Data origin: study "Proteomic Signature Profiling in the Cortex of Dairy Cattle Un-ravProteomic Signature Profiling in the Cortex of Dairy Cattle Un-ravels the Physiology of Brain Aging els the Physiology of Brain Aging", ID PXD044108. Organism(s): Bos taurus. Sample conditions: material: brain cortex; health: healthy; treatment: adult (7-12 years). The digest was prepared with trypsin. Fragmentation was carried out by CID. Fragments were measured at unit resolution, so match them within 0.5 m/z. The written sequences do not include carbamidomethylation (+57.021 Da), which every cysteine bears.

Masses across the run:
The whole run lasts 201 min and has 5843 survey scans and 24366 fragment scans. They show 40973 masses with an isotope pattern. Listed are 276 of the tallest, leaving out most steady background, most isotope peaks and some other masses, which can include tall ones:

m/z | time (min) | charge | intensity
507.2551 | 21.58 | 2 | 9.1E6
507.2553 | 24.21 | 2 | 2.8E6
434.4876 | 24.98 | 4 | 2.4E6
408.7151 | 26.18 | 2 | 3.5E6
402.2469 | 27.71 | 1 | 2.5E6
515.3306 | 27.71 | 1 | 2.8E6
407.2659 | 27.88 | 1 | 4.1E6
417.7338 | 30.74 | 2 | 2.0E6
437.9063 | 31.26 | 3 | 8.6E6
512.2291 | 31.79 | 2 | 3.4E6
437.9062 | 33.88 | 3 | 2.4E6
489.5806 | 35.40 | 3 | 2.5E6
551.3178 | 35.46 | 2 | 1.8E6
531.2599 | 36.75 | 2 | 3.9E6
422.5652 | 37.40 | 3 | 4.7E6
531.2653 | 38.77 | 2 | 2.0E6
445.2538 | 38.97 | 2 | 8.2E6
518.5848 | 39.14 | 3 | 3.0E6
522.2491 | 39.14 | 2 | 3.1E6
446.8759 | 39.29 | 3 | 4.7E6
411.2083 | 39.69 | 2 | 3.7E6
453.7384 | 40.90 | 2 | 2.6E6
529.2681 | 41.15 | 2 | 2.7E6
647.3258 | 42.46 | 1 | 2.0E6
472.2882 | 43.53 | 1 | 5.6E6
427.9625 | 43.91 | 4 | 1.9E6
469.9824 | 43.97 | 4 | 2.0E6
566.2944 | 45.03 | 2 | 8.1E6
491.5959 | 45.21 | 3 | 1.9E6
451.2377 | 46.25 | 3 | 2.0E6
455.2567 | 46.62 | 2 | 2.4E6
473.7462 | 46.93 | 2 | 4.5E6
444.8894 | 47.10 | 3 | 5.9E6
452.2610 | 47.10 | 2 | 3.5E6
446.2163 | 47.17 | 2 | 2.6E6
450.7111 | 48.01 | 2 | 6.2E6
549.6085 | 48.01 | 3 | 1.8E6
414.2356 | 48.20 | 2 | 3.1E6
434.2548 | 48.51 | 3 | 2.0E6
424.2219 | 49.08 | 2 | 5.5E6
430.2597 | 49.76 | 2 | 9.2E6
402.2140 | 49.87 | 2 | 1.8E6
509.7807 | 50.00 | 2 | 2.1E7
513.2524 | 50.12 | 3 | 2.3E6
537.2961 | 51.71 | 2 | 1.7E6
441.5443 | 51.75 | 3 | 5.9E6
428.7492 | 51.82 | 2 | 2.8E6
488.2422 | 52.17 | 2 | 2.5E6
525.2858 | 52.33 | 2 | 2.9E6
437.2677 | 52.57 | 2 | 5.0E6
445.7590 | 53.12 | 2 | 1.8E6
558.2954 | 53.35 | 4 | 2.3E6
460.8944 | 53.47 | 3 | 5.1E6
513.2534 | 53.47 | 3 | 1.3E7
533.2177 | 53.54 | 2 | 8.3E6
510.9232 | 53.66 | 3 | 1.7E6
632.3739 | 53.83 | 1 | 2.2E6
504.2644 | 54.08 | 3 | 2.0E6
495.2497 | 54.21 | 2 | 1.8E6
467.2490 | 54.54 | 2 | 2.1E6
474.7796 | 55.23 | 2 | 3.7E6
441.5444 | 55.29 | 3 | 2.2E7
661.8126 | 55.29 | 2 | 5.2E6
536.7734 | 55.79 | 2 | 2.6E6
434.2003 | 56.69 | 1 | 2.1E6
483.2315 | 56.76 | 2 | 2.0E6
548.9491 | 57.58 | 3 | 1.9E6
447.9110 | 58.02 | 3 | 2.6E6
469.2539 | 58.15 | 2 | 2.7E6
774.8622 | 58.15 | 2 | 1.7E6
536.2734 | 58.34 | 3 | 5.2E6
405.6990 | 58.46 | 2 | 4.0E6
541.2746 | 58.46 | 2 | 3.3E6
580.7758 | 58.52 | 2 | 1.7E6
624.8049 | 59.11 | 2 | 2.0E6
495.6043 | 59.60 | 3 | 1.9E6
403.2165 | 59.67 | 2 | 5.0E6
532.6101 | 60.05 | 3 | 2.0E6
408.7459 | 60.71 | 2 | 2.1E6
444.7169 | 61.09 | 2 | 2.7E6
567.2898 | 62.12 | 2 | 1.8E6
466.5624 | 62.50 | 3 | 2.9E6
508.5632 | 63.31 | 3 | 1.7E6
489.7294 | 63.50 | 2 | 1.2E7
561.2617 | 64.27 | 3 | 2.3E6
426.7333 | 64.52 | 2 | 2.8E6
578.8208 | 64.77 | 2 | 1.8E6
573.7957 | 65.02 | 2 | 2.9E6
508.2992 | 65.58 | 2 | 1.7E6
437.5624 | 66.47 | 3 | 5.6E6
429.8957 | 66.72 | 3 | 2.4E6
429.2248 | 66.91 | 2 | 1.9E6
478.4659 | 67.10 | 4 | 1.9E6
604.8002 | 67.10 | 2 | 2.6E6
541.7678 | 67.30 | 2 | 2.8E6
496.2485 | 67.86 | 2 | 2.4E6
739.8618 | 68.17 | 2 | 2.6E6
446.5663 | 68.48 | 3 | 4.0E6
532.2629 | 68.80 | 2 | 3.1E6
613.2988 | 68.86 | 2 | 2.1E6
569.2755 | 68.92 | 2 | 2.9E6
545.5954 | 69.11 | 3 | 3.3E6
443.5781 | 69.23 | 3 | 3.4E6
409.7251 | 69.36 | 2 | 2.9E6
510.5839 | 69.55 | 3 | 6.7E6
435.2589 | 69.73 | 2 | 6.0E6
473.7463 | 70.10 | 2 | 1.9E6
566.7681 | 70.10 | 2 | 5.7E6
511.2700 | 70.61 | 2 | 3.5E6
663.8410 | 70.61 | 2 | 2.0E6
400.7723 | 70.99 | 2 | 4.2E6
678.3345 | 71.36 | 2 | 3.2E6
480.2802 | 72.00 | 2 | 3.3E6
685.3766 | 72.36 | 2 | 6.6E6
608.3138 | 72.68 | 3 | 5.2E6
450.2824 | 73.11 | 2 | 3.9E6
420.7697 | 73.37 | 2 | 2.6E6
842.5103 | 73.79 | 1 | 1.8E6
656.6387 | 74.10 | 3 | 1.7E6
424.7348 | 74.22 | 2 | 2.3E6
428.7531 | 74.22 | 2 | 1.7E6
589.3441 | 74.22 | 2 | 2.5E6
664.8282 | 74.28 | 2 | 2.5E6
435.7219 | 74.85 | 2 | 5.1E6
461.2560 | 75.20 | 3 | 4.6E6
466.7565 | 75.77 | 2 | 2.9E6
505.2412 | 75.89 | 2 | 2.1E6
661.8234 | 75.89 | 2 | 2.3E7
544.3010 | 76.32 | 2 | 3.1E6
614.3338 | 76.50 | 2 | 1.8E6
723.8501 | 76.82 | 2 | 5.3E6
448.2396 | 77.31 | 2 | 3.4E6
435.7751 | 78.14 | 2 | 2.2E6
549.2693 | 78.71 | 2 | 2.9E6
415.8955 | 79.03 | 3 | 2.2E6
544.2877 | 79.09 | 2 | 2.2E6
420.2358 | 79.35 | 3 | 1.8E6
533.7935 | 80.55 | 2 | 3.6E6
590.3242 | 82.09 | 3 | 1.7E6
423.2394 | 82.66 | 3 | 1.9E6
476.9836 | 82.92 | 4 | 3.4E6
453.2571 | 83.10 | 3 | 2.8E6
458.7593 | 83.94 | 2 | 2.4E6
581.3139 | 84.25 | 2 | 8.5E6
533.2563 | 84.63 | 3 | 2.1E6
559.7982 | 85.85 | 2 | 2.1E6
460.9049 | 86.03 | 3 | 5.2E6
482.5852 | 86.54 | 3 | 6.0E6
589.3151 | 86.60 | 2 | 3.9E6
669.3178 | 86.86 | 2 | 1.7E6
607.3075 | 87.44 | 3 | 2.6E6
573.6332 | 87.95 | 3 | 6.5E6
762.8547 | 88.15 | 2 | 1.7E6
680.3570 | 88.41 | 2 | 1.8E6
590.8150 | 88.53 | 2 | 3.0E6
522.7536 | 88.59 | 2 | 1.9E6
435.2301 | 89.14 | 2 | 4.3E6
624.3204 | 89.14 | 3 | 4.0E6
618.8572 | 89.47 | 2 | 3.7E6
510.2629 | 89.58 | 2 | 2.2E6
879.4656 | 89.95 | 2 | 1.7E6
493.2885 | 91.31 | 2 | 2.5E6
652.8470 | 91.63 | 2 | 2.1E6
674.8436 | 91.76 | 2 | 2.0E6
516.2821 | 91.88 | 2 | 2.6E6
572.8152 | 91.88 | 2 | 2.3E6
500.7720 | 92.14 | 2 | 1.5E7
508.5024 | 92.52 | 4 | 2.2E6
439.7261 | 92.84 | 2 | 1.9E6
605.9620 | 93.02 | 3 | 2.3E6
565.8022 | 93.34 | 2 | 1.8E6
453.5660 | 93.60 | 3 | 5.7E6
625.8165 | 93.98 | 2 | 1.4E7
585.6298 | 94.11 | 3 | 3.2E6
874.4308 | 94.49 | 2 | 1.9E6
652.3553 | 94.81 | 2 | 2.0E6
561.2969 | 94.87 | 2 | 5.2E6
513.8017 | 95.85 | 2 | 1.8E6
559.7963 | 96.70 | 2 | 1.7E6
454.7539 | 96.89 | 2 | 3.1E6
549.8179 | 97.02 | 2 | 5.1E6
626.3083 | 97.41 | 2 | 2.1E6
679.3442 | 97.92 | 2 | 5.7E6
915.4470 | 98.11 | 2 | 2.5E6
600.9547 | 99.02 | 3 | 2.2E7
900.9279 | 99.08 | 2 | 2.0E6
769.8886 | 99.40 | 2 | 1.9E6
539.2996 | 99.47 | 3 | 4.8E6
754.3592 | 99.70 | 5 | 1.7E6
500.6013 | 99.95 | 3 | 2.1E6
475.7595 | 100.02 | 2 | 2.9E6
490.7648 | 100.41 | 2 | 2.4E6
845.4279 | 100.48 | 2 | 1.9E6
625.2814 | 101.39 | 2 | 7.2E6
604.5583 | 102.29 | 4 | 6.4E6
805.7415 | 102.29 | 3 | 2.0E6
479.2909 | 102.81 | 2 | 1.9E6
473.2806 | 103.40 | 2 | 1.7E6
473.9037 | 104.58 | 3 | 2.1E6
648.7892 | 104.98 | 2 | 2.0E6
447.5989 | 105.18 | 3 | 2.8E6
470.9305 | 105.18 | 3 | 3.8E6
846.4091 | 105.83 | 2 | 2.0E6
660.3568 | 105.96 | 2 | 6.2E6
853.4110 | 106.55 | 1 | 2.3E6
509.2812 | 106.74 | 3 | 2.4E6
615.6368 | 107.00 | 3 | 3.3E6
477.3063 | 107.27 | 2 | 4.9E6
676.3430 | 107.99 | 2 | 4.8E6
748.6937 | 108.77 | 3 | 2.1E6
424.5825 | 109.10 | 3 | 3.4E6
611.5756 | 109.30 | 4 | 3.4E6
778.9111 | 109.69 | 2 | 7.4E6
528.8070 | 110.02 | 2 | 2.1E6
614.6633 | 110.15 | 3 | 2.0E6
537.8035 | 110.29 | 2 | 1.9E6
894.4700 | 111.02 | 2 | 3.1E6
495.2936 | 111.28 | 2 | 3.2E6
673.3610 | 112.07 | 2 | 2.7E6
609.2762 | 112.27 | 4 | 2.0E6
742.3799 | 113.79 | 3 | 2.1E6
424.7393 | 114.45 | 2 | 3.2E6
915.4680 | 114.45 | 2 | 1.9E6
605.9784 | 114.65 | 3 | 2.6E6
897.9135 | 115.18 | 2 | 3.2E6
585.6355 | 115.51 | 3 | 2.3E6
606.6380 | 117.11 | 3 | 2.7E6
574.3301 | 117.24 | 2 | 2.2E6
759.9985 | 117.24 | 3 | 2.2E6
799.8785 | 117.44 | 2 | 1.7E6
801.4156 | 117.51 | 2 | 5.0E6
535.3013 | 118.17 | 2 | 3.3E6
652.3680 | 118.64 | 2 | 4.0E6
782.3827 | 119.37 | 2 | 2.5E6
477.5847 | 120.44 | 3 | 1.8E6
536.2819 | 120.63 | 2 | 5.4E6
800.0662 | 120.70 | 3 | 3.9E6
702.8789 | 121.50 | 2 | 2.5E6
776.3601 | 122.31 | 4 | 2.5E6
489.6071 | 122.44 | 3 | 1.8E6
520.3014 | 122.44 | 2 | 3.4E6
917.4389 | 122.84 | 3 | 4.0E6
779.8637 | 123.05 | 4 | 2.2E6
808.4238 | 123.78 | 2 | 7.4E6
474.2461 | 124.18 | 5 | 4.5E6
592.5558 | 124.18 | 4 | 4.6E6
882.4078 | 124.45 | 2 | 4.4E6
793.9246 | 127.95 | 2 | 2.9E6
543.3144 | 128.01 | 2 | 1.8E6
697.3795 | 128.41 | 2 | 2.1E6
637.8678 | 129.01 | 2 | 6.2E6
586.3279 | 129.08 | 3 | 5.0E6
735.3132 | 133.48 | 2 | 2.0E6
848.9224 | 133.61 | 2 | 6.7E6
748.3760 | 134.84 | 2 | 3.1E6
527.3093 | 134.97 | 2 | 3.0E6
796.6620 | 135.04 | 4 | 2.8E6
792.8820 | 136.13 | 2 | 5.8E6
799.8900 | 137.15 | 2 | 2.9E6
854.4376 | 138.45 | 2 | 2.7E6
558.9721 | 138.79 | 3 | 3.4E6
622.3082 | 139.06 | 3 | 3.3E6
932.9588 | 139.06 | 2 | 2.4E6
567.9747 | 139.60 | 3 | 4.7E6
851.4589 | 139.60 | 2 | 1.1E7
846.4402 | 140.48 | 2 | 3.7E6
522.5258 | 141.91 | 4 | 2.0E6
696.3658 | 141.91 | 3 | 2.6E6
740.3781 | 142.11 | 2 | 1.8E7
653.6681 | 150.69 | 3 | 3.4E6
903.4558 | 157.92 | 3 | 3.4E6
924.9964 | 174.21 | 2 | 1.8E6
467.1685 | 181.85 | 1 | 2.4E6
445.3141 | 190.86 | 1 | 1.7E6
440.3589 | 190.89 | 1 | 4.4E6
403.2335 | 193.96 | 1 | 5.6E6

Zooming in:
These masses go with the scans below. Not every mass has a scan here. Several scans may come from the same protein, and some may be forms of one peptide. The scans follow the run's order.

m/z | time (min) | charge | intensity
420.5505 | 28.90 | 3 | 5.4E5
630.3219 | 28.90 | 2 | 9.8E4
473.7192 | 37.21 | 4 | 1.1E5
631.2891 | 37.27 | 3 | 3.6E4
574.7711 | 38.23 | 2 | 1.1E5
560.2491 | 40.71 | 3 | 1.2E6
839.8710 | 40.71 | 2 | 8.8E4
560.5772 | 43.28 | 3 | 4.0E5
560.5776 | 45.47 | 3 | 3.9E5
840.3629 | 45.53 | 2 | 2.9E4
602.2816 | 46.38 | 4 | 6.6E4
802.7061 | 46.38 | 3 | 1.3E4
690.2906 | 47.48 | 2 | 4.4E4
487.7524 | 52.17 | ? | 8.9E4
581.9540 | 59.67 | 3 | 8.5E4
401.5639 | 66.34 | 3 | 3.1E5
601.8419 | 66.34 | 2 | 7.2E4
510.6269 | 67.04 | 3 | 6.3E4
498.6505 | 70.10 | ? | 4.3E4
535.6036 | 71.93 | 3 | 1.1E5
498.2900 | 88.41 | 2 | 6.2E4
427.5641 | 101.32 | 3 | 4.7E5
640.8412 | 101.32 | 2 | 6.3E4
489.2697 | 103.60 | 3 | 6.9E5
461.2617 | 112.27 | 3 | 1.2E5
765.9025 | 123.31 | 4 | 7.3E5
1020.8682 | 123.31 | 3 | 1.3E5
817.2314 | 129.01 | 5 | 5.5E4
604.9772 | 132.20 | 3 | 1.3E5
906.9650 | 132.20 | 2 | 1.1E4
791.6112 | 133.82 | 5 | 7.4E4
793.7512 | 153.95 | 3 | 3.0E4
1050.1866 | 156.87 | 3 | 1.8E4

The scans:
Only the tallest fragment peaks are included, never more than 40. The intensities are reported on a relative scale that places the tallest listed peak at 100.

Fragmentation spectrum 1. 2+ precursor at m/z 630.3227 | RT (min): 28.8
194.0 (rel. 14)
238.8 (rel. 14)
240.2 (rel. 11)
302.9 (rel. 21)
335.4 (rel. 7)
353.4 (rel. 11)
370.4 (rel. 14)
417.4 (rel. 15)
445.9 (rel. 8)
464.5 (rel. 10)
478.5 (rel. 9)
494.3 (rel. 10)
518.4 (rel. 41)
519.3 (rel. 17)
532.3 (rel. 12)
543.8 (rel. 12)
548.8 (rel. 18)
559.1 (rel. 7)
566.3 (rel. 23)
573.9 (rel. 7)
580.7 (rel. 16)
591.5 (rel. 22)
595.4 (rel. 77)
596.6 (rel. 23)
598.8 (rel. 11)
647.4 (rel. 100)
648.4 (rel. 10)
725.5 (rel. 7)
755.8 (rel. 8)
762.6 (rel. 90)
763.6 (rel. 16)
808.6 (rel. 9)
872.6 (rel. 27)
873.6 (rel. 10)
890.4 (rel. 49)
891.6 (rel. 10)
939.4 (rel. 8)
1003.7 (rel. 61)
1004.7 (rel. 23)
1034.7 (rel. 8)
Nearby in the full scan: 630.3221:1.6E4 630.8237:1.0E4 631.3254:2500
Candidates: {"QKLQDETNQR": "high, 99%"}
Protein: Glial fibrillary acidic protein (GFAP, Q28115)
Peak annotations:
417.4,y3
518.4,y4
647.4,y5
762.6,y6
890.4,y7
445.9,y7^2+
1003.7,y8
566.3,y9^2+
370.4,b3
872.6,y7-18
240.2,b2-17
353.4,b3-17
595.4,b5-18
725.5,b6-17
939.4,b8-18
519.3,y4 isotope
648.4,y5 isotope
763.6,y6 isotope
873.6,y7-18 isotope
891.6,y7 isotope
1004.7,y8 isotope

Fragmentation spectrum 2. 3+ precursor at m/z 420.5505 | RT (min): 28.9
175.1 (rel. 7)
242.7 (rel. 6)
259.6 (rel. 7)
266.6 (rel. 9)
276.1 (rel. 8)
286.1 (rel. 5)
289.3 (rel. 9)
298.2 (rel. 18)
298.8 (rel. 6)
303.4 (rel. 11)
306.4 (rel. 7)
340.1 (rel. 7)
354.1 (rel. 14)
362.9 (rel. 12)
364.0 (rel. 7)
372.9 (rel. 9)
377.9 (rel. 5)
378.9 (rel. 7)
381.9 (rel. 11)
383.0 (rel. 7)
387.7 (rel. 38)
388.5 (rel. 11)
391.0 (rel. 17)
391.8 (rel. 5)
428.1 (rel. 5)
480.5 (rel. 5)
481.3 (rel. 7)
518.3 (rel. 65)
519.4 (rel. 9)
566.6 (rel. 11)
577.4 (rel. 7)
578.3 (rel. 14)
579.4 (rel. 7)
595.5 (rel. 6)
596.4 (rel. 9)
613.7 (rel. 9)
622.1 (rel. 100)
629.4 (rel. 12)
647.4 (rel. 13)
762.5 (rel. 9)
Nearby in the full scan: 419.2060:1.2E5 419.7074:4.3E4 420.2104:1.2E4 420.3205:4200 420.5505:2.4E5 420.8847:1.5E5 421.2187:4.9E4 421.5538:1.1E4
Same neutral mass as scan 1, at another charge and at about the same time. Recurring here: that scan's y4, y5, y6 and y9^2+.
Candidates: {"QKLQDETNQR": "high, 99%"}
Protein: Glial fibrillary acidic protein (GFAP, Q28115)
Peak annotations:
175.1,y1
303.4,y2
518.3,y4
647.4,y5
762.5,y6
381.9,y6^2+
566.6,y9^2+
629.4,y5-18
372.9,y6-18^2+
480.5,b4-18
481.3,b4-17
595.5,b5-18
362.9,b6-18^2+
519.4,y4 isotope

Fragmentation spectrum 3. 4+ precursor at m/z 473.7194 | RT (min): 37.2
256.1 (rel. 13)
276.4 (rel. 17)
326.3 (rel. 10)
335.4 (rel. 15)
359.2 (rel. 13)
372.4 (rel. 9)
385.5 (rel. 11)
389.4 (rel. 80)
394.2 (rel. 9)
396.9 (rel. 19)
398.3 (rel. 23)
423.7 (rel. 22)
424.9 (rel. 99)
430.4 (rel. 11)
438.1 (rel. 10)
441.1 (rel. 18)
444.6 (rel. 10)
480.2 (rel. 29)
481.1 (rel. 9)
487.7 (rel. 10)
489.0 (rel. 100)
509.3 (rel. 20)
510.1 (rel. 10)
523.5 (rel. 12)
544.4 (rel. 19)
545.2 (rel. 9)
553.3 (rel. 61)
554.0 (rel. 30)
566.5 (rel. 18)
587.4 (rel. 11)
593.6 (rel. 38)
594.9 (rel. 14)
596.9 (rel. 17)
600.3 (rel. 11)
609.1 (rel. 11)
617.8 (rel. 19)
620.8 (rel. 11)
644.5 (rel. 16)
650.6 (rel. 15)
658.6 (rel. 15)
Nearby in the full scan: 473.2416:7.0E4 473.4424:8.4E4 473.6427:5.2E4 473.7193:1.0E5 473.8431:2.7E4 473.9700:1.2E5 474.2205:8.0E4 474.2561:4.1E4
Candidates: {"NGKDQDEEQAPEYRGR": "high, 99%"}
Protein: Myelin-oligodendrocyte glycoprotein (MOG, P55803)
Peak annotations:
389.4,y6^2+
424.9,y7^2+
489.0,y8^2+
553.3,y9^2+
617.8,y10^2+
593.6,y15^3+
394.2,b7^2+

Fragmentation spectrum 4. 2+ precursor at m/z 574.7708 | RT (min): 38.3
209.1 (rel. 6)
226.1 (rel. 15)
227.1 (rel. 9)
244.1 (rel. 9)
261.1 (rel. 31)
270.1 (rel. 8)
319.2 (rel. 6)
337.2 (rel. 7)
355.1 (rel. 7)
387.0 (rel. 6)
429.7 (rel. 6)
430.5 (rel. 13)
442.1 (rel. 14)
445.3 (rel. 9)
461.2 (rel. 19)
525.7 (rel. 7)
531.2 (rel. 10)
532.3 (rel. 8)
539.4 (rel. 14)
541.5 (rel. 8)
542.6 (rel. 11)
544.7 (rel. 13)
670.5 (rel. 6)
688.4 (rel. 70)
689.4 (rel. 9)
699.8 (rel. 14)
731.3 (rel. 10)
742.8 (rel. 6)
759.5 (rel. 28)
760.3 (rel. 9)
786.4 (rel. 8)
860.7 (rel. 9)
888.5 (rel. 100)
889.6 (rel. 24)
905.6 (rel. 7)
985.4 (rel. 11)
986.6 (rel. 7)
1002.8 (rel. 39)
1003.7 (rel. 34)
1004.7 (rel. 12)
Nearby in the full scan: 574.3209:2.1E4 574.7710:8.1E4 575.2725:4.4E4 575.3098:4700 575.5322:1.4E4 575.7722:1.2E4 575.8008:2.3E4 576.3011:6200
Candidates: {"RSWEEAENK": "high, 99%"}
Protein: Brevican core protein (BCAN, Q28062)
Peak annotations:
261.1,y2
461.2,y4
905.6,y7
244.1,b2
430.5,b3
688.4,b5
759.5,b6
888.5,b7
226.1,b2-18
541.5,b4-18
670.5,b5-18
985.4,b8-17
689.4,b5 isotope
889.6,b7 isotope
986.6,b8-17 isotope

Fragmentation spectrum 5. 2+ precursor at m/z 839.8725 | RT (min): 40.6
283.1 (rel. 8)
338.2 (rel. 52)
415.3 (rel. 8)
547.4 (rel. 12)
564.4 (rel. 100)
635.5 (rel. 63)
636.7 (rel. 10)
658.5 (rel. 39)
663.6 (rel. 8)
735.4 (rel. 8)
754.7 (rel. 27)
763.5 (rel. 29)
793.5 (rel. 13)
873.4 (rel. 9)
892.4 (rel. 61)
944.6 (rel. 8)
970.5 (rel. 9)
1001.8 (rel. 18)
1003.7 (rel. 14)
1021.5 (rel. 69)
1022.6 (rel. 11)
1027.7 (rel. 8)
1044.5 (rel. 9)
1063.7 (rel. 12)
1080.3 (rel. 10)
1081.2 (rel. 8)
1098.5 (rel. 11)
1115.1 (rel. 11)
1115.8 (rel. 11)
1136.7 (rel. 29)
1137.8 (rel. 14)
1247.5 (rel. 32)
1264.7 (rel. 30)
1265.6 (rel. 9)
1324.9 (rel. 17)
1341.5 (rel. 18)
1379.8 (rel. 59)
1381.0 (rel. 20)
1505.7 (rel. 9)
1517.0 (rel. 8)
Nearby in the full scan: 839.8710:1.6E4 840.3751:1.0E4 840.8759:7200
Candidates: {"NGKDQDEEQAPEYR": "high, 99%"}
Protein: Myelin-oligodendrocyte glycoprotein (MOG, P55803)
Peak annotations:
338.2,y2
564.4,y4
635.5,y5
763.5,y6
892.4,y7
1021.5,y8
1136.7,y9
1264.7,y10
1379.8,y11
754.7,y12^2+
415.3,b4
658.5,b6
1044.5,b9
1115.8,b10
1341.5,b12
547.4,y4-17
1003.7,y8-18
1027.7,b9-17
1098.5,b10-17
1022.6,y8 isotope
1137.8,y9 isotope
1265.6,y10 isotope

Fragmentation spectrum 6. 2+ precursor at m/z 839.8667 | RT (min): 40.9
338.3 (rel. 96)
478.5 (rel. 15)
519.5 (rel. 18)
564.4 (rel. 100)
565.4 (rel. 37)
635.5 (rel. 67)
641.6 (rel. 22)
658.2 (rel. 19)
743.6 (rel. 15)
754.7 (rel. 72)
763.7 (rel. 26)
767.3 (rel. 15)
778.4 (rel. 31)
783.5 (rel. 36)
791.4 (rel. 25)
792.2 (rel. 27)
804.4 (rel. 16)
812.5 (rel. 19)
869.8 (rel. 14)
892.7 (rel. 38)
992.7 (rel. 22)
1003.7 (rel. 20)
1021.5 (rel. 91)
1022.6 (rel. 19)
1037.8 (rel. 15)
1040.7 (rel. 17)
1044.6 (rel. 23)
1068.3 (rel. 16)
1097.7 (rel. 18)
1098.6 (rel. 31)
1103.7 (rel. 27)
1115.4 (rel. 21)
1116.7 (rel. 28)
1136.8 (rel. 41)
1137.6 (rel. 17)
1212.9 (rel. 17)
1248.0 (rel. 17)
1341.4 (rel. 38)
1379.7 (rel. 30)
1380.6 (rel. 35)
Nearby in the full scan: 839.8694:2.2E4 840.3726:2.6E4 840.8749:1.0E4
The same precursor as scan 5 and at about the same time. Recurring here: scan 5's y4, y5, y6, y7, y8, y9, y11 and y12^2+.
Candidates: {"NGKDQDEEQAPEYR": "high, 99%"}
Protein: Myelin-oligodendrocyte glycoprotein (MOG, P55803)
Peak annotations:
338.3,y2
564.4,y4
635.5,y5
763.7,y6
892.7,y7
1021.5,y8
1136.8,y9
1379.7,y11
754.7,y12^2+
658.2,b6
1044.6,b9
1115.4,b10
1097.7,b10-18
565.4,y4 isotope
1022.6,y8 isotope
1137.6,y9 isotope

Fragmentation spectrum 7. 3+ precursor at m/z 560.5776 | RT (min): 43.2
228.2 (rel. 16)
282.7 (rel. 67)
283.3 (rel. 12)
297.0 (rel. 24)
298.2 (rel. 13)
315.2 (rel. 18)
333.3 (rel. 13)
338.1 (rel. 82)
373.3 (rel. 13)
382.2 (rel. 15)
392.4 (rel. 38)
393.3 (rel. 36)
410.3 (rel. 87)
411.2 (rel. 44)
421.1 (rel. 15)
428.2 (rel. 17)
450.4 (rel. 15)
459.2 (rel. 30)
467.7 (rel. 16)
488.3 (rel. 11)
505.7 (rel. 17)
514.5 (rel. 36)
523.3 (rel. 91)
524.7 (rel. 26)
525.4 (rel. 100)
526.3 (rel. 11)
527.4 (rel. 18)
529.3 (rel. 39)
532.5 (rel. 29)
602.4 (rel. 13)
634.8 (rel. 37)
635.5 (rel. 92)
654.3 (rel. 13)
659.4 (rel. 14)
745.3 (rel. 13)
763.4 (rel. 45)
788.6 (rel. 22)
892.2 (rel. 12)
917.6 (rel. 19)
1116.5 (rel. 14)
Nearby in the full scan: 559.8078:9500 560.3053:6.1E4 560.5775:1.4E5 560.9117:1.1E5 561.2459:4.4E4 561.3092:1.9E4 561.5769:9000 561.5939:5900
Against scan 5, this peptide measures about 0.98 Da heavier. Recurring here: scan 5's y2, y5 and y6.
Candidates: {"N(deam)GKDQDEEQAPEYR": "medium, 75%", "NGKDQ(deam)DEEQAPEYR": "very low, 10%", "another sequence or form": "very low, 15%"}
The peaks do not settle the modification site.
Protein: Myelin-oligodendrocyte glycoprotein (MOG, P55803)
Peak annotations (top candidate):
338.1,y2
282.7,y4^2+
635.5,y5
763.4,y6
382.2,y6^2+
659.4,b6
788.6,b7
917.6,b8
459.2,b8^2+
523.3,b9^2+
1116.5,b10
527.4,b5-17
514.5,b9-18^2+
450.4,b8-18^2+ or y3-17

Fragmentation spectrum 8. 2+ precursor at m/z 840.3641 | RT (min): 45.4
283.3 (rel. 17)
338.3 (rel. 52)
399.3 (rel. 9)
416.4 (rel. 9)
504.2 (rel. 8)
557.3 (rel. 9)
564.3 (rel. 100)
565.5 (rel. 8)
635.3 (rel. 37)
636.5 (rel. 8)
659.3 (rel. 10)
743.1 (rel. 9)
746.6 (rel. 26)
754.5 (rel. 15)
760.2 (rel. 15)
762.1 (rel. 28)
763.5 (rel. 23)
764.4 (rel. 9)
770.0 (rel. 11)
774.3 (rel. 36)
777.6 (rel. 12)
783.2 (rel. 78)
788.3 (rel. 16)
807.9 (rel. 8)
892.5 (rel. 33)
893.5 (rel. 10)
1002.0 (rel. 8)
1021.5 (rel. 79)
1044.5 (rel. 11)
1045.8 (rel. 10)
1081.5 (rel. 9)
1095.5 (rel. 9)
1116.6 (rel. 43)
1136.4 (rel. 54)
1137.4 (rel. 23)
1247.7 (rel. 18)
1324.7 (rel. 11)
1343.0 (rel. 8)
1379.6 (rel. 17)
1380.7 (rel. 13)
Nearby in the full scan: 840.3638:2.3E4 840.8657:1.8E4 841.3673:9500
Against scan 5, the neutral mass is about 0.98 Da heavier. The peaks in common include scan 5's y4, y5, y6, y7, y8, y9, y11 and y12^2+.
Candidates: {"N(deam)GKDQDEEQAPEYR": "fairly high, 90%"}
Protein: Myelin-oligodendrocyte glycoprotein (MOG, P55803)
Peak annotations:
338.3,y2
564.3,y4
635.3,y5
763.5,y6
892.5,y7
1021.5,y8
1136.4,y9
1379.6,y11
754.5,y12^2+
783.2,y13^2+
416.4,b4
659.3,b6
788.3,b7
1116.6,b10
283.3,b3-18
399.3,b4-17
1324.7,b12-18
565.5,y4 isotope
636.5,y5 isotope
764.4,y6 isotope
893.5,y7 isotope
1137.4,y9 isotope
1380.7,y11 isotope

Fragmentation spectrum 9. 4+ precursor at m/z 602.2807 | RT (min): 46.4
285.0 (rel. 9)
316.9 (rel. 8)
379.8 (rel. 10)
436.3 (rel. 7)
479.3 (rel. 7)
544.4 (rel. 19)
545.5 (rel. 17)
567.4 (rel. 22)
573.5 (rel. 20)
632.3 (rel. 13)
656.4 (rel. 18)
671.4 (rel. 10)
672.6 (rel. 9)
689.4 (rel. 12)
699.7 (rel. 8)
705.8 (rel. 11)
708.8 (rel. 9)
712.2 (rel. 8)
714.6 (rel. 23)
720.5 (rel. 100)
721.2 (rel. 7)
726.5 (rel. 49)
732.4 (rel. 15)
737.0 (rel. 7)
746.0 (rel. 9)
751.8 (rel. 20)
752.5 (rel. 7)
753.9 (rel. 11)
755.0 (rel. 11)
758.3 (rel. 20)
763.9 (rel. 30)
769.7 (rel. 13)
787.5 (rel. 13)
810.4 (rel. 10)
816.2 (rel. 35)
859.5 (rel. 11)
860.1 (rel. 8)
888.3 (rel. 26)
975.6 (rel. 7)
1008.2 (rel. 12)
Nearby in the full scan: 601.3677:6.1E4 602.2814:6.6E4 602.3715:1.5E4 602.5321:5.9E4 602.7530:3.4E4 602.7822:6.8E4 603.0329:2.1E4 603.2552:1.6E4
Candidates: {"VLQHYQECDKAEESGSGNVQK": "fairly high, 90%"}
Protein: Mitochondrial carrier homolog 2 (MTCH2, Q9N285)
Peak annotations:
632.3,y6
316.9,y6^2+
689.4,y7
732.4,y19^3+
751.8,b12^2+
816.2,b13^2+
859.5,b14^2+
573.5,b14^3+
671.4,y7-18
752.5,b6-17
1008.2,b18-18^2+
544.4,y11-18^2+ or b13^3+
888.3,b15^2+ or y9-17

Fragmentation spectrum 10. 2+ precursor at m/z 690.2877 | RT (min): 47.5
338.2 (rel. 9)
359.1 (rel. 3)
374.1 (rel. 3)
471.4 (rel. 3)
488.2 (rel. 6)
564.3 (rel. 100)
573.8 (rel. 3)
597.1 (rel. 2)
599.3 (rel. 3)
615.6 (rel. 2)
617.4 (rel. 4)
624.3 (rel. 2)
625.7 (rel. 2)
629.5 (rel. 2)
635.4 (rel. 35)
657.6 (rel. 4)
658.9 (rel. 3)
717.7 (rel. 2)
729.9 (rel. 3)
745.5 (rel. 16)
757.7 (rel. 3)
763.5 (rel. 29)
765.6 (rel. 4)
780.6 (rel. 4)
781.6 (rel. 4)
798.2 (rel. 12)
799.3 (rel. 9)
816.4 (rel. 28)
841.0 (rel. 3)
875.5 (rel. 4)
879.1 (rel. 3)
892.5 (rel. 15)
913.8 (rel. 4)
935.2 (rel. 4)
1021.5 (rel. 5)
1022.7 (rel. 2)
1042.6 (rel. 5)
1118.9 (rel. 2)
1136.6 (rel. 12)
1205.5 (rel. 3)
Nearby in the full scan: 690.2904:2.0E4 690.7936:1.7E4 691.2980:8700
Relative to scan 6, this peptide measures about 299.16 Da lighter. Shared peaks include scan 6's y2, y4, y5, y6, y7, y8 and y9. Moved by the same mass: that scan's b6 to 359.1 (b3 here), b10 to 816.4 (b7 here).
Candidates: {"DQDEEQAPEYR": "high, 99%"}
Protein: Myelin-oligodendrocyte glycoprotein (MOG, P55803)
Peak annotations:
338.2,y2
564.3,y4
635.4,y5
763.5,y6
892.5,y7
1021.5,y8
1136.6,y9
359.1,b3
488.2,b4
816.4,b7
1042.6,b9
1205.5,b10
875.5,y7-17
471.4,b4-17
599.3,b5-18
798.2,b7-18
745.5,b6 or y6-18
1022.7,y8 isotope

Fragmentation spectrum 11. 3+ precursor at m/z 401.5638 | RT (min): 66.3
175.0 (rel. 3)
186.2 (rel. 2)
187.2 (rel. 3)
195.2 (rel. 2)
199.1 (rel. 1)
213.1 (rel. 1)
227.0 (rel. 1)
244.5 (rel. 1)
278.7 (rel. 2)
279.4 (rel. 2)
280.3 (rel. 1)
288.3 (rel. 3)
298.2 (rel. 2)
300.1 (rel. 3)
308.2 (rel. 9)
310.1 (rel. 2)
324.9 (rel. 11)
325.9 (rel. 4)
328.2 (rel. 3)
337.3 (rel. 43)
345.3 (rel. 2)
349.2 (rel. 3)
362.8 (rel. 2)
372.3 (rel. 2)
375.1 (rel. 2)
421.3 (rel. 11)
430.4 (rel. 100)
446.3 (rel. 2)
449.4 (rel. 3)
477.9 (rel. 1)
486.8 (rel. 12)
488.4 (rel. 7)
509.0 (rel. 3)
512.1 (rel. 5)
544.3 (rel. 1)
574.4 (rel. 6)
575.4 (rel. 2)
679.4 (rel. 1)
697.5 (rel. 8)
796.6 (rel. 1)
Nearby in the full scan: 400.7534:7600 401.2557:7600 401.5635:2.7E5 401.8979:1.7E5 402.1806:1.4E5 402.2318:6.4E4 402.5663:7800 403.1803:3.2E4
Candidates: {"ETIGEGKVTLR": "high, 99%"}
Protein: Myelin-oligodendrocyte glycoprotein (MOG, P55803)
Peak annotations:
175.0,y1
288.3,y2
488.4,y4
337.3,y6^2+
430.4,y8^2+
486.8,y9^2+
324.9,y9^3+
421.3,y8-18^2+
697.5,b7-18
449.4,b9-18^2+

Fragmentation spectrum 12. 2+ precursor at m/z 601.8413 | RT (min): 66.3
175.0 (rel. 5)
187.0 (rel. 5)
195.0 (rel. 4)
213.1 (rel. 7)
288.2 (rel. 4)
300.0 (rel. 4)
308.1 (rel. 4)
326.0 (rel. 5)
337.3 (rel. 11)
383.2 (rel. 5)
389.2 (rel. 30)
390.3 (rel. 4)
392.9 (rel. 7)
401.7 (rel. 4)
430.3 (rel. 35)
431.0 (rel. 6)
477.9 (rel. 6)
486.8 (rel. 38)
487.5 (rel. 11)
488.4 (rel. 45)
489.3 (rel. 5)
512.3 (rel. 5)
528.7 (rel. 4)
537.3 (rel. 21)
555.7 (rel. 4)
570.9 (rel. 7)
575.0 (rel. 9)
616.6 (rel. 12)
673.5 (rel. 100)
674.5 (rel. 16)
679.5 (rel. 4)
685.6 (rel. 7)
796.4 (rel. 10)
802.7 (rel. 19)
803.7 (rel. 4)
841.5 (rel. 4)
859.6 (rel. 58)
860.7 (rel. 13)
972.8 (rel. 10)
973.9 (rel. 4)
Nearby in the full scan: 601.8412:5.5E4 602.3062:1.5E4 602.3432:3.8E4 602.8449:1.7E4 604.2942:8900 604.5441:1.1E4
Same neutral mass as scan 11, at another charge and at about the same time. Recurring here: that scan's y2, y4, y6^2+, y8^2+ and y9^2+.
Candidates: {"ETIGEGKVTLR": "high, 99%"}
Protein: Myelin-oligodendrocyte glycoprotein (MOG, P55803)
Peak annotations:
288.2,y2
389.2,y3
488.4,y4
616.6,y5
673.5,y6
337.3,y6^2+
802.7,y7
859.6,y8
430.3,y8^2+
972.8,y9
486.8,y9^2+
537.3,y10^2+
841.5,y8-18
213.1,b2-18
383.2,b4-18
512.3,b5-18
796.4,b8-18
390.3,y3 isotope
489.3,y4 isotope
674.5,y6 isotope
803.7,y7 isotope
860.7,y8 isotope
973.9,y9 isotope

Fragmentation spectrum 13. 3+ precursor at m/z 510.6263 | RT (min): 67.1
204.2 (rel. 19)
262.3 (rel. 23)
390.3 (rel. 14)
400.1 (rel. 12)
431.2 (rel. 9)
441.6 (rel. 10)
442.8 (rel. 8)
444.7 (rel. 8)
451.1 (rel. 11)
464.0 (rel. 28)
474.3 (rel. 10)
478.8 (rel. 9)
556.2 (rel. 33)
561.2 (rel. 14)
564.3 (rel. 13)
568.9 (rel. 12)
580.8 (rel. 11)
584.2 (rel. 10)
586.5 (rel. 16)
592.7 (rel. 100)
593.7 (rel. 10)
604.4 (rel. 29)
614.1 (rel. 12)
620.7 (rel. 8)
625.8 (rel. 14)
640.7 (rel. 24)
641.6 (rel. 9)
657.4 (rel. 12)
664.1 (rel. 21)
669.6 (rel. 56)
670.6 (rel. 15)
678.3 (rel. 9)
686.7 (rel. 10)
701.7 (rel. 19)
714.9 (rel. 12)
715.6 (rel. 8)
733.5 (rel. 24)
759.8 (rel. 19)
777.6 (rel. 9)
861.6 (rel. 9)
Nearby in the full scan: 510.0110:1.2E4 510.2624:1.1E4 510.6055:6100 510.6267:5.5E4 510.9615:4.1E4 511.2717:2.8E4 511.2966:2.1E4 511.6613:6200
Candidates: {"GRTQLLKETIGEGK": "fairly high, 95%"}
Protein: Myelin-oligodendrocyte glycoprotein (MOG, P55803)
Peak annotations:
204.2,y2
390.3,y4
604.4,y6
733.5,y7
861.6,y8
556.2,b5
669.6,b6
464.0,b8^2+
664.1,b12^2+
670.6,b6 isotope

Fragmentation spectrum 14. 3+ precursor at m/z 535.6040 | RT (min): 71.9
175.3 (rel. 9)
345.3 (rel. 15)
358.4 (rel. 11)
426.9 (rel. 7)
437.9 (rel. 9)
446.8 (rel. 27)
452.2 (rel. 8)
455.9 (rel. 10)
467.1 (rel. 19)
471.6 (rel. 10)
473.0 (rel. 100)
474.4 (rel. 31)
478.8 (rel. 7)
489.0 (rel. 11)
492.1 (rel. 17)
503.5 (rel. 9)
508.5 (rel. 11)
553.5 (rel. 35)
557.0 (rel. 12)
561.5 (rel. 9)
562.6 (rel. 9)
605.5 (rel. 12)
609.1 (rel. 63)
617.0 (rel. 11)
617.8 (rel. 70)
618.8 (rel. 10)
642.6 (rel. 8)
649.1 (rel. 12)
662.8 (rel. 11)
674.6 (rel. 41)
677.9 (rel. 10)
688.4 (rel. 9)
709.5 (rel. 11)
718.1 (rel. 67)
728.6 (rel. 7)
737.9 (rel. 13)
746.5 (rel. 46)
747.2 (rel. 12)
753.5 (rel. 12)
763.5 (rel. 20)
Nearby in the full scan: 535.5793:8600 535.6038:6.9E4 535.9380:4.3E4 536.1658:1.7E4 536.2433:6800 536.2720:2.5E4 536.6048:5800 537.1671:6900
Candidates: {"LGSLEEKDQMEAVR": "high, 99%"}
Protein: A-type potassium channel modulatory protein DPP6 (DPP6, P42659)
Peak annotations:
175.3,y1
345.3,y3
474.4,y4
605.5,y5
489.0,y8^2+
553.5,y9^2+
617.8,y10^2+
674.6,y11^2+
718.1,y12^2+
746.5,y13^2+
492.1,b9-18^2+ or y13-18^3+

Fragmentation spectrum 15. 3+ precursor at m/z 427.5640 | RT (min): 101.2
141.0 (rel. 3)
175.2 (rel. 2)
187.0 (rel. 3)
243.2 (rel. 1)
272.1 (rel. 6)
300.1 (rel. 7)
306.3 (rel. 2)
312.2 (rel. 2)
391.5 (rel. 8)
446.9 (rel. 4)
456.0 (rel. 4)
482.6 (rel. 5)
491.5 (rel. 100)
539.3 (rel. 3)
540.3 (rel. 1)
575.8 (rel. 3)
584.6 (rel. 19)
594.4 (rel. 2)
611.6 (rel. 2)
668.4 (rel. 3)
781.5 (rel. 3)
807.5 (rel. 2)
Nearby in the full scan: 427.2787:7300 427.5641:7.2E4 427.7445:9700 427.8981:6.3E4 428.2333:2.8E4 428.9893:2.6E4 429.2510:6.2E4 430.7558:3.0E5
Candidates: {"LWAEIENLHR": "high, 99%"}
Protein: Myelin-oligodendrocyte glycoprotein (MOG, P55803)
Peak annotations:
175.2,y1
312.2,y2
539.3,y4
668.4,y5
781.5,y6
391.5,y6^2+
456.0,y7^2+
491.5,y8^2+
584.6,y9^2+
300.1,b2
446.9,y7-18^2+
272.1,a2
540.3,y4 isotope

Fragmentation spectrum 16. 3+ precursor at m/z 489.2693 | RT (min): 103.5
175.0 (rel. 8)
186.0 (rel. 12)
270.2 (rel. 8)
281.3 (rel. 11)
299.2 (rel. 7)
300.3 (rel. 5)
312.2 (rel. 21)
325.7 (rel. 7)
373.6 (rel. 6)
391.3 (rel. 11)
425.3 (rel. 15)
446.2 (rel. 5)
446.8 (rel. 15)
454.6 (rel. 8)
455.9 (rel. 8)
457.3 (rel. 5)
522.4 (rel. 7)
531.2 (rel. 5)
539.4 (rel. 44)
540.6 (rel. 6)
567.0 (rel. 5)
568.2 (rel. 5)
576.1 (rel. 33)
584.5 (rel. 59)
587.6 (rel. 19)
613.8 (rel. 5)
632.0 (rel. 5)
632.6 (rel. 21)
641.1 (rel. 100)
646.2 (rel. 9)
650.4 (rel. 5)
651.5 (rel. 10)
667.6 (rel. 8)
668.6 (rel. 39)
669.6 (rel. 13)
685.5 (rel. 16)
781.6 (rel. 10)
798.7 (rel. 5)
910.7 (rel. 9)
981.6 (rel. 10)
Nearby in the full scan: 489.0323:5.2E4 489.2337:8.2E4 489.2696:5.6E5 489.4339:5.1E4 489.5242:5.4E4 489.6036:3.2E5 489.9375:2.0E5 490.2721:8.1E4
Relative to scan 15, this peptide measures about 185.12 Da heavier. Shared peaks include scan 15's y1, y2, y4, y5, y6 and y9^2+.
Candidates: {"GKLWAEIENLHR": "high, 99%"}
Protein: Myelin-oligodendrocyte glycoprotein (MOG, P55803)
Peak annotations:
175.0,y1
312.2,y2
425.3,y3
539.4,y4
668.6,y5
781.6,y6
910.7,y7
981.6,y8
584.5,y9^2+
641.1,y10^2+
186.0,b2
299.2,b3
685.5,b6
798.7,b7
646.2,b11^2+
522.4,y4-17
650.4,y5-18
651.5,y5-17
446.8,y7-18^2+
632.0,y10-18^2+
281.3,b3-18
667.6,b6-18
457.3,a4
540.6,y4 isotope
669.6,y5 isotope

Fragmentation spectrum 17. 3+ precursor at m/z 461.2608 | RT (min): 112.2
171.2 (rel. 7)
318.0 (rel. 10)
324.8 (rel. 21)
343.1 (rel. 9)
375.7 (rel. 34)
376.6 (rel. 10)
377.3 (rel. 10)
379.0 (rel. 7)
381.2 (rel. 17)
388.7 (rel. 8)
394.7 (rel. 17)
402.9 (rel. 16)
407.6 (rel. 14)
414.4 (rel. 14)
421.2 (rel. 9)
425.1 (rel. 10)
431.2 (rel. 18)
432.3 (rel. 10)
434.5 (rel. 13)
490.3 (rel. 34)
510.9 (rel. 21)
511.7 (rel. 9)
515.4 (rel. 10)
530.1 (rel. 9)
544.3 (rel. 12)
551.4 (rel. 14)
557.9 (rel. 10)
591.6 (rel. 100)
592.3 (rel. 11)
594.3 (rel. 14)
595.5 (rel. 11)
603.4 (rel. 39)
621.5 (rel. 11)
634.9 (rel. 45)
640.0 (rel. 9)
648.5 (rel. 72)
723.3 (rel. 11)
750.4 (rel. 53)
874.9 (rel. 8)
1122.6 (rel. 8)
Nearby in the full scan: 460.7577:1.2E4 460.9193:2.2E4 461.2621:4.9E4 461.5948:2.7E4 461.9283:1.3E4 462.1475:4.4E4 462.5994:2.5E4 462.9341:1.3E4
Candidates: {"ISCFLLPHPGLK": "high, 99%"}
Protein: Atlastin-1 (ATL1, Q58D72)
Peak annotations:
414.4,y4
551.4,y5
648.5,y6
324.8,y6^2+
381.2,y7^2+
591.6,y10^2+
394.7,y10^3+
634.9,y11^2+
621.5,b5
1122.6,b10
343.1,b3-18
490.3,b4-18
603.4,b5-18

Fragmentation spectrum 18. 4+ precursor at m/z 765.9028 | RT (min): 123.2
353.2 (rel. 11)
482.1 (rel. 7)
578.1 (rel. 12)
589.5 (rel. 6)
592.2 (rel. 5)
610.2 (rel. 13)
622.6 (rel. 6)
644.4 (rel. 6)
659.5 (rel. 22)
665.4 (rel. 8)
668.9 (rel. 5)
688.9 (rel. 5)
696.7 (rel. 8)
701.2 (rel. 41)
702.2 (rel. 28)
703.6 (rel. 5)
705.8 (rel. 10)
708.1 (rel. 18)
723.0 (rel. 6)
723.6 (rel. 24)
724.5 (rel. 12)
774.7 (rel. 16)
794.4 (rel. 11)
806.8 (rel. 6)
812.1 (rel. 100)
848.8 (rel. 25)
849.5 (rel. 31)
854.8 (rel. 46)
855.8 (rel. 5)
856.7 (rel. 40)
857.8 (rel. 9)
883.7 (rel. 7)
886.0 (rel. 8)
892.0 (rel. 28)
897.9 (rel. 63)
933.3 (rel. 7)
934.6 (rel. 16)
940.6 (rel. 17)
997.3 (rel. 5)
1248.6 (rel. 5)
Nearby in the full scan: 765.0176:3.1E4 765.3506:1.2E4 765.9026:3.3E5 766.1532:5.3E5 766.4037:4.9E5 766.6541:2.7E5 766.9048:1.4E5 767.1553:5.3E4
Candidates: {"ELQEQLAQQQVHVEMDVAKPDLTAALR": "fairly high, 90%"}
Protein: Glial fibrillary acidic protein (GFAP, Q28115)
Peak annotations:
644.4,y6
856.7,y8
578.1,y11^2+
701.2,y13^2+
883.7,y16^2+
589.5,y16^3+
933.3,y17^2+
622.6,y17^3+
997.3,y18^2+
665.4,y18^3+
812.1,y22^3+
854.8,y23^3+
897.9,y24^3+
940.6,b8
848.8,y23-18^3+
353.2,b3-18
794.4,b7-18
708.1,y19^3+ or b12-18^2+
857.8,y8 isotope

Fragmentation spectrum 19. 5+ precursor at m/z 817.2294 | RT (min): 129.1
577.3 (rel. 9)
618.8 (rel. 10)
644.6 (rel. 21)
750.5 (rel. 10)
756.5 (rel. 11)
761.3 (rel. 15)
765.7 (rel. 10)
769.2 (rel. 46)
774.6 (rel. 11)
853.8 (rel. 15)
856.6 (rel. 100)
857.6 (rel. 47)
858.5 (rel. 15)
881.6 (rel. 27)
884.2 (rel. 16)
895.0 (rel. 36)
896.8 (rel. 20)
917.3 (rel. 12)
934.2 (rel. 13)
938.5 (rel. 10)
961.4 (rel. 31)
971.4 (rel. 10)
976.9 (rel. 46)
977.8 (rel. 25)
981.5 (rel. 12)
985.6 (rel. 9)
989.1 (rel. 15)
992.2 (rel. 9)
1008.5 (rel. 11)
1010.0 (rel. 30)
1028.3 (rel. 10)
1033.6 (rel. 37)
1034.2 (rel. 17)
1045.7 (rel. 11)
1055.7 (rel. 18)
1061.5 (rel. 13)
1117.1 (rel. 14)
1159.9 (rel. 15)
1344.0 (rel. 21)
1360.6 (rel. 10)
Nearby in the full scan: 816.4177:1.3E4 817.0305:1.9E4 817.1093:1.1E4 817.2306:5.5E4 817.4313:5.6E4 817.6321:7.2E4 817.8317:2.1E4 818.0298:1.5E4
Candidates: {"KIHEEEVRELQ(deam)EQLAQQQVHVEMDVAKPDLTAALR": "very low, 10%", "KIHEEEVR(cit)ELQEQLAQQQVHVEMDVAKPDLTAALR": "very low, 5%", "KIHEEEVRELQEQLAQQQVHVEMDVAKPDLTAALR isolated at M+1": "very low, 5%", "KIHEEEVRELQEQLAQ(deam)QQVHVEMDVAKPDLTAALR": "very low, 5%", "another sequence or form": "medium, 75%"}
Protein: Glial fibrillary acidic protein (GFAP, Q28115), if the peptide is right
Peak annotations (top candidate):
644.6,y6
856.6,y8
1055.7,y10
765.7,y14^2+
1061.5,y19^2+
981.5,b16^2+
1045.7,b17^2+
895.0,b22^3+
976.9,b24^3+
1033.6,b26^3+
857.6,y8 isotope

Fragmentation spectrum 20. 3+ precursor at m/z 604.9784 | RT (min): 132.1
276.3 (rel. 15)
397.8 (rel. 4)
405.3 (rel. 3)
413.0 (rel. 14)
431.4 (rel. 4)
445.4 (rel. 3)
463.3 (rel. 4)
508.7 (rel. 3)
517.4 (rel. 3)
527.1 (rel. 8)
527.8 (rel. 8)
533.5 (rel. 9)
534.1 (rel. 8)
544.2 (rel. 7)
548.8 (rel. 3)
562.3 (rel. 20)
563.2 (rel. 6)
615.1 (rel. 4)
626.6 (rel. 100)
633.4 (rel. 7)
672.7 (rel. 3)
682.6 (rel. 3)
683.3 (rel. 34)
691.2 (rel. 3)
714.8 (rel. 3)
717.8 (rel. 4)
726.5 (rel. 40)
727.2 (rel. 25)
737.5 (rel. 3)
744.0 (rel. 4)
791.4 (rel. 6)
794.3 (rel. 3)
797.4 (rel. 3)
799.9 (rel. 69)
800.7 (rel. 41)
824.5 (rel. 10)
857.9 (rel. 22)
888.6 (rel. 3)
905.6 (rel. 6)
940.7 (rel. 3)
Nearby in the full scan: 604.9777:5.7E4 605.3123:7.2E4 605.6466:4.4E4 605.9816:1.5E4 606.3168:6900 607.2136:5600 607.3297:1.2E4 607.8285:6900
Candidates: {"VDFSLAGALN(deam)SGFKETR": "fairly high, 95%"}
Protein: Glial fibrillary acidic protein (GFAP, Q28115)
Peak annotations:
276.3,y2
405.3,y3
533.5,y4
737.5,y6
824.5,y7
413.0,y7^2+
527.1,y9^2+
626.6,y12^2+
683.3,y13^2+
726.5,y14^2+
799.9,y15^2+
857.9,y16^2+
633.4,b6
562.3,b5 or y10^2+

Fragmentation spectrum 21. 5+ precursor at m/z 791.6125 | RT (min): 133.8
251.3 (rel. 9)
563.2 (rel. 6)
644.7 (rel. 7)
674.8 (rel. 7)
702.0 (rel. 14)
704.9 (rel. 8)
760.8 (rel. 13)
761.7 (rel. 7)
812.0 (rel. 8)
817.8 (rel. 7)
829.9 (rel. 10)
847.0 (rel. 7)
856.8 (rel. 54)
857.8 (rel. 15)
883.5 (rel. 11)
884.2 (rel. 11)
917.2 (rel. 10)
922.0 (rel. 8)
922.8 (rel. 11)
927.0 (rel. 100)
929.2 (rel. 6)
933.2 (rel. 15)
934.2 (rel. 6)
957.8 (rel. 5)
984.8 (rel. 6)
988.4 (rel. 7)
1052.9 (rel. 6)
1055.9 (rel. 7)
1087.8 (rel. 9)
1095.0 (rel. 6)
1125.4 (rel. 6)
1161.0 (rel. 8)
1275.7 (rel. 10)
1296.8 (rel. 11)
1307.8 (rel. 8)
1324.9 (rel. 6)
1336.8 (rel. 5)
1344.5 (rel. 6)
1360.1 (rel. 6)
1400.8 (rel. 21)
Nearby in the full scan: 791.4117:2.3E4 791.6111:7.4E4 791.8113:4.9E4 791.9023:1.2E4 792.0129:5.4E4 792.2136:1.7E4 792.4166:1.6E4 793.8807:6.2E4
Candidates: {"IHEEEVRELQEQLAQQQVHVEMDVAKPDLTAALR isolated at M+1": "low, 60%", "IHEEEVRELQEQLAQ(deam)QQVHVEMDVAKPDLTAALR": "very low, 10%", "IHEEEVRELQEQLAQQQ(deam)VHVEMDVAKPDLTAALR": "very low, 10%", "IHEEEVRELQEQLAQQ(deam)QVHVEMDVAKPDLTAALR": "very low, 10%", "another sequence or form": "very low, 10%"}
Protein: Glial fibrillary acidic protein (GFAP, Q28115)
Peak annotations (top candidate):
644.7,y6
856.8,y8
984.8,y9
1055.9,y10
883.5,y16^2+
933.2,y17^2+
1125.4,y20^2+
1161.0,y21^2+
812.0,y22^3+
251.3,b2
817.8,b13^2+
917.2,b15^2+
1095.0,b18^2+
988.4,y18-18^2+
1336.8,y24-18^2+
857.8,y8 isotope

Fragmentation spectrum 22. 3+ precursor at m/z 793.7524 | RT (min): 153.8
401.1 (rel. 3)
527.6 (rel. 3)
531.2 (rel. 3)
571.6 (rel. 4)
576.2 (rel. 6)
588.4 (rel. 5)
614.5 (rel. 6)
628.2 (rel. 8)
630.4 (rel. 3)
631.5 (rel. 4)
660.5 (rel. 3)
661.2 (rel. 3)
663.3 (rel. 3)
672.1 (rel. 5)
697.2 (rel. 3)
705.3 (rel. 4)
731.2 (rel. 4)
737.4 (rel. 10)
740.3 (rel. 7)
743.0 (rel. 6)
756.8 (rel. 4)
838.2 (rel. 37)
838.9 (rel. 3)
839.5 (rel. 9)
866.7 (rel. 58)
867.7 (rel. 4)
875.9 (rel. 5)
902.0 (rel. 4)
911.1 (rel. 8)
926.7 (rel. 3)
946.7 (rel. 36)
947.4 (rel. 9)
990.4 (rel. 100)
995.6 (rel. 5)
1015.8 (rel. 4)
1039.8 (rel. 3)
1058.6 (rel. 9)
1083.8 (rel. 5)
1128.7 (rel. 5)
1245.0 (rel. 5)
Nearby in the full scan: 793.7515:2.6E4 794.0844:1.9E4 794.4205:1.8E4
Candidates: {"MGLVSCGPPPELPLAEVFGRPR": "fairly high, 90%"}
Protein: Brevican core protein (BCAN, Q28062)
Peak annotations:
571.6,y10^2+
628.2,y11^2+
838.2,y15^2+
866.7,y16^2+
946.7,y17^2+
990.4,y18^2+
1039.8,y19^2+
401.1,b4
705.3,b7

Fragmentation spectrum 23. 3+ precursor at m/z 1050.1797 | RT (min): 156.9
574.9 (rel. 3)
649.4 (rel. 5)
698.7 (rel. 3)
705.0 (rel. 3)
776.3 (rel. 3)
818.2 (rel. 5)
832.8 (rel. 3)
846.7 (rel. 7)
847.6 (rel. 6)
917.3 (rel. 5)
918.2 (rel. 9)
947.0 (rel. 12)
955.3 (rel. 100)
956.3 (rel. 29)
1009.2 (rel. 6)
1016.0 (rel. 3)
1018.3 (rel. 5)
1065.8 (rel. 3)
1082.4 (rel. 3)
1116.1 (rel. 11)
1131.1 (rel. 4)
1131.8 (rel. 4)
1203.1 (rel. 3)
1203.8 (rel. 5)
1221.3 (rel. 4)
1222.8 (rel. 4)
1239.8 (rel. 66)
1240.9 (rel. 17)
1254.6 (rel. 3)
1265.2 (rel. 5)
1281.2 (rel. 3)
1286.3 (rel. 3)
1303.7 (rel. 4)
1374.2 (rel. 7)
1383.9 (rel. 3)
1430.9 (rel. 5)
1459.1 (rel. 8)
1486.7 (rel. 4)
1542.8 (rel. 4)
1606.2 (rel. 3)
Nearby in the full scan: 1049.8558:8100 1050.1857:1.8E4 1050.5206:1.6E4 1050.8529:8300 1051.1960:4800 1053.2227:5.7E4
Candidates: {"KSDLFQ(deam)EDLYPPTAGPDAALTAEEWLGGR": "low, 40%", "KSDLFQEDLYPPTAGPDAALTAEEWLGGR isolated at M+1": "very low, 10%", "another sequence or form": "low, 50%"}
A deamidated peptide is hard to tell from a heavier isotope of the unmodified one.
Protein: Coronin-1A (CORO1A, Q92176), if the peptide is right
Peak annotations (top candidate):
917.3,y8
1542.8,y15
955.3,y19^2+
832.8,b15^2+
1116.1,b21^2+
1281.2,b24^2+
1374.2,b25^2+
1430.9,b26^2+
947.0,y19-17^2+

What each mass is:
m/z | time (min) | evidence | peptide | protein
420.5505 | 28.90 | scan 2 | QKLQDETNQR | GFAP
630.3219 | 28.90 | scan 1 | QKLQDETNQR | GFAP
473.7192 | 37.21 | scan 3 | NGKDQDEEQAPEYRGR | MOG
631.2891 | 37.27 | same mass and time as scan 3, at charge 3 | NGKDQDEEQAPEYRGR | MOG
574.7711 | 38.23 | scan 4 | RSWEEAENK | BCAN
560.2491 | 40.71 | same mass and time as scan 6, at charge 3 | NGKDQDEEQAPEYR | MOG
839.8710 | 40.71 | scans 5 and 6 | NGKDQDEEQAPEYR | MOG
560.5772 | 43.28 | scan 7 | N(deam)GKDQDEEQAPEYR (site uncertain) | MOG
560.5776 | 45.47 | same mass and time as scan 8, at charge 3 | N(deam)GKDQDEEQAPEYR | MOG
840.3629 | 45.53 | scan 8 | N(deam)GKDQDEEQAPEYR | MOG
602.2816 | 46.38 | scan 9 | VLQHYQECDKAEESGSGNVQK | MTCH2
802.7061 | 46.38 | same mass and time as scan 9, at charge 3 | VLQHYQECDKAEESGSGNVQK | MTCH2
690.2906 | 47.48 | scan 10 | DQDEEQAPEYR | MOG
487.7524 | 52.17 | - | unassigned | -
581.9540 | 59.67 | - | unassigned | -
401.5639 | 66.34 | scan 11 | ETIGEGKVTLR | MOG
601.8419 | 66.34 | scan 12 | ETIGEGKVTLR | MOG
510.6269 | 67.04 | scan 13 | GRTQLLKETIGEGK | MOG
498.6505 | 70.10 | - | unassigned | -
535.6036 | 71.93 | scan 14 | LGSLEEKDQMEAVR | DPP6
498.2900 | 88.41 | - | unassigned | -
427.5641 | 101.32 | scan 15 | LWAEIENLHR | MOG
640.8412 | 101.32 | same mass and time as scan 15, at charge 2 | LWAEIENLHR | MOG
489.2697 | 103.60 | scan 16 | GKLWAEIENLHR | MOG
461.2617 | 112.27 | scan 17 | ISCFLLPHPGLK | ATL1
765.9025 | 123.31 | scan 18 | ELQEQLAQQQVHVEMDVAKPDLTAALR | GFAP
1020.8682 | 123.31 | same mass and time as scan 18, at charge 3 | ELQEQLAQQQVHVEMDVAKPDLTAALR | GFAP
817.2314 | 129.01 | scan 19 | KIHEEEVRELQ(deam)EQLAQQQVHVEMDVAKPDLTAALR (only a guess) | GFAP, if the peptide is right
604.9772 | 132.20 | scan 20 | VDFSLAGALN(deam)SGFKETR | GFAP
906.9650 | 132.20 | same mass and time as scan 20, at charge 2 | VDFSLAGALN(deam)SGFKETR | GFAP
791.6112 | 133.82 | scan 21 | IHEEEVRELQEQLAQQQVHVEMDVAKPDLTAALR isolated at M+1 (modification uncertain) | GFAP
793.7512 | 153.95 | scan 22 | MGLVSCGPPPELPLAEVFGRPR | BCAN
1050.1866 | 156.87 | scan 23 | KSDLFQ(deam)EDLYPPTAGPDAALTAEEWLGGR (only a guess) | CORO1A, if the peptide is right

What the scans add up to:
- Scans 1, 2, 18, 20 and 21: 4 peptides of Glial fibrillary acidic protein (GFAP, Q28115). These scans cover residues 46-62, 149-158 and 199-232 of its 428 residues. Scan 19 may belong here too.
- Scans 3, 5, 6, 7, 8, 10, 11, 12, 13, 15 and 16: 7 peptides of Myelin-oligodendrocyte glycoprotein (MOG, P55803). These scans cover residues 81-112 and 183-194 of its 246 residues.
- Scans 4 and 22: 2 peptides of Brevican core protein (BCAN, Q28062). These scans cover residues 708-716 and 811-832 of its 912 residues.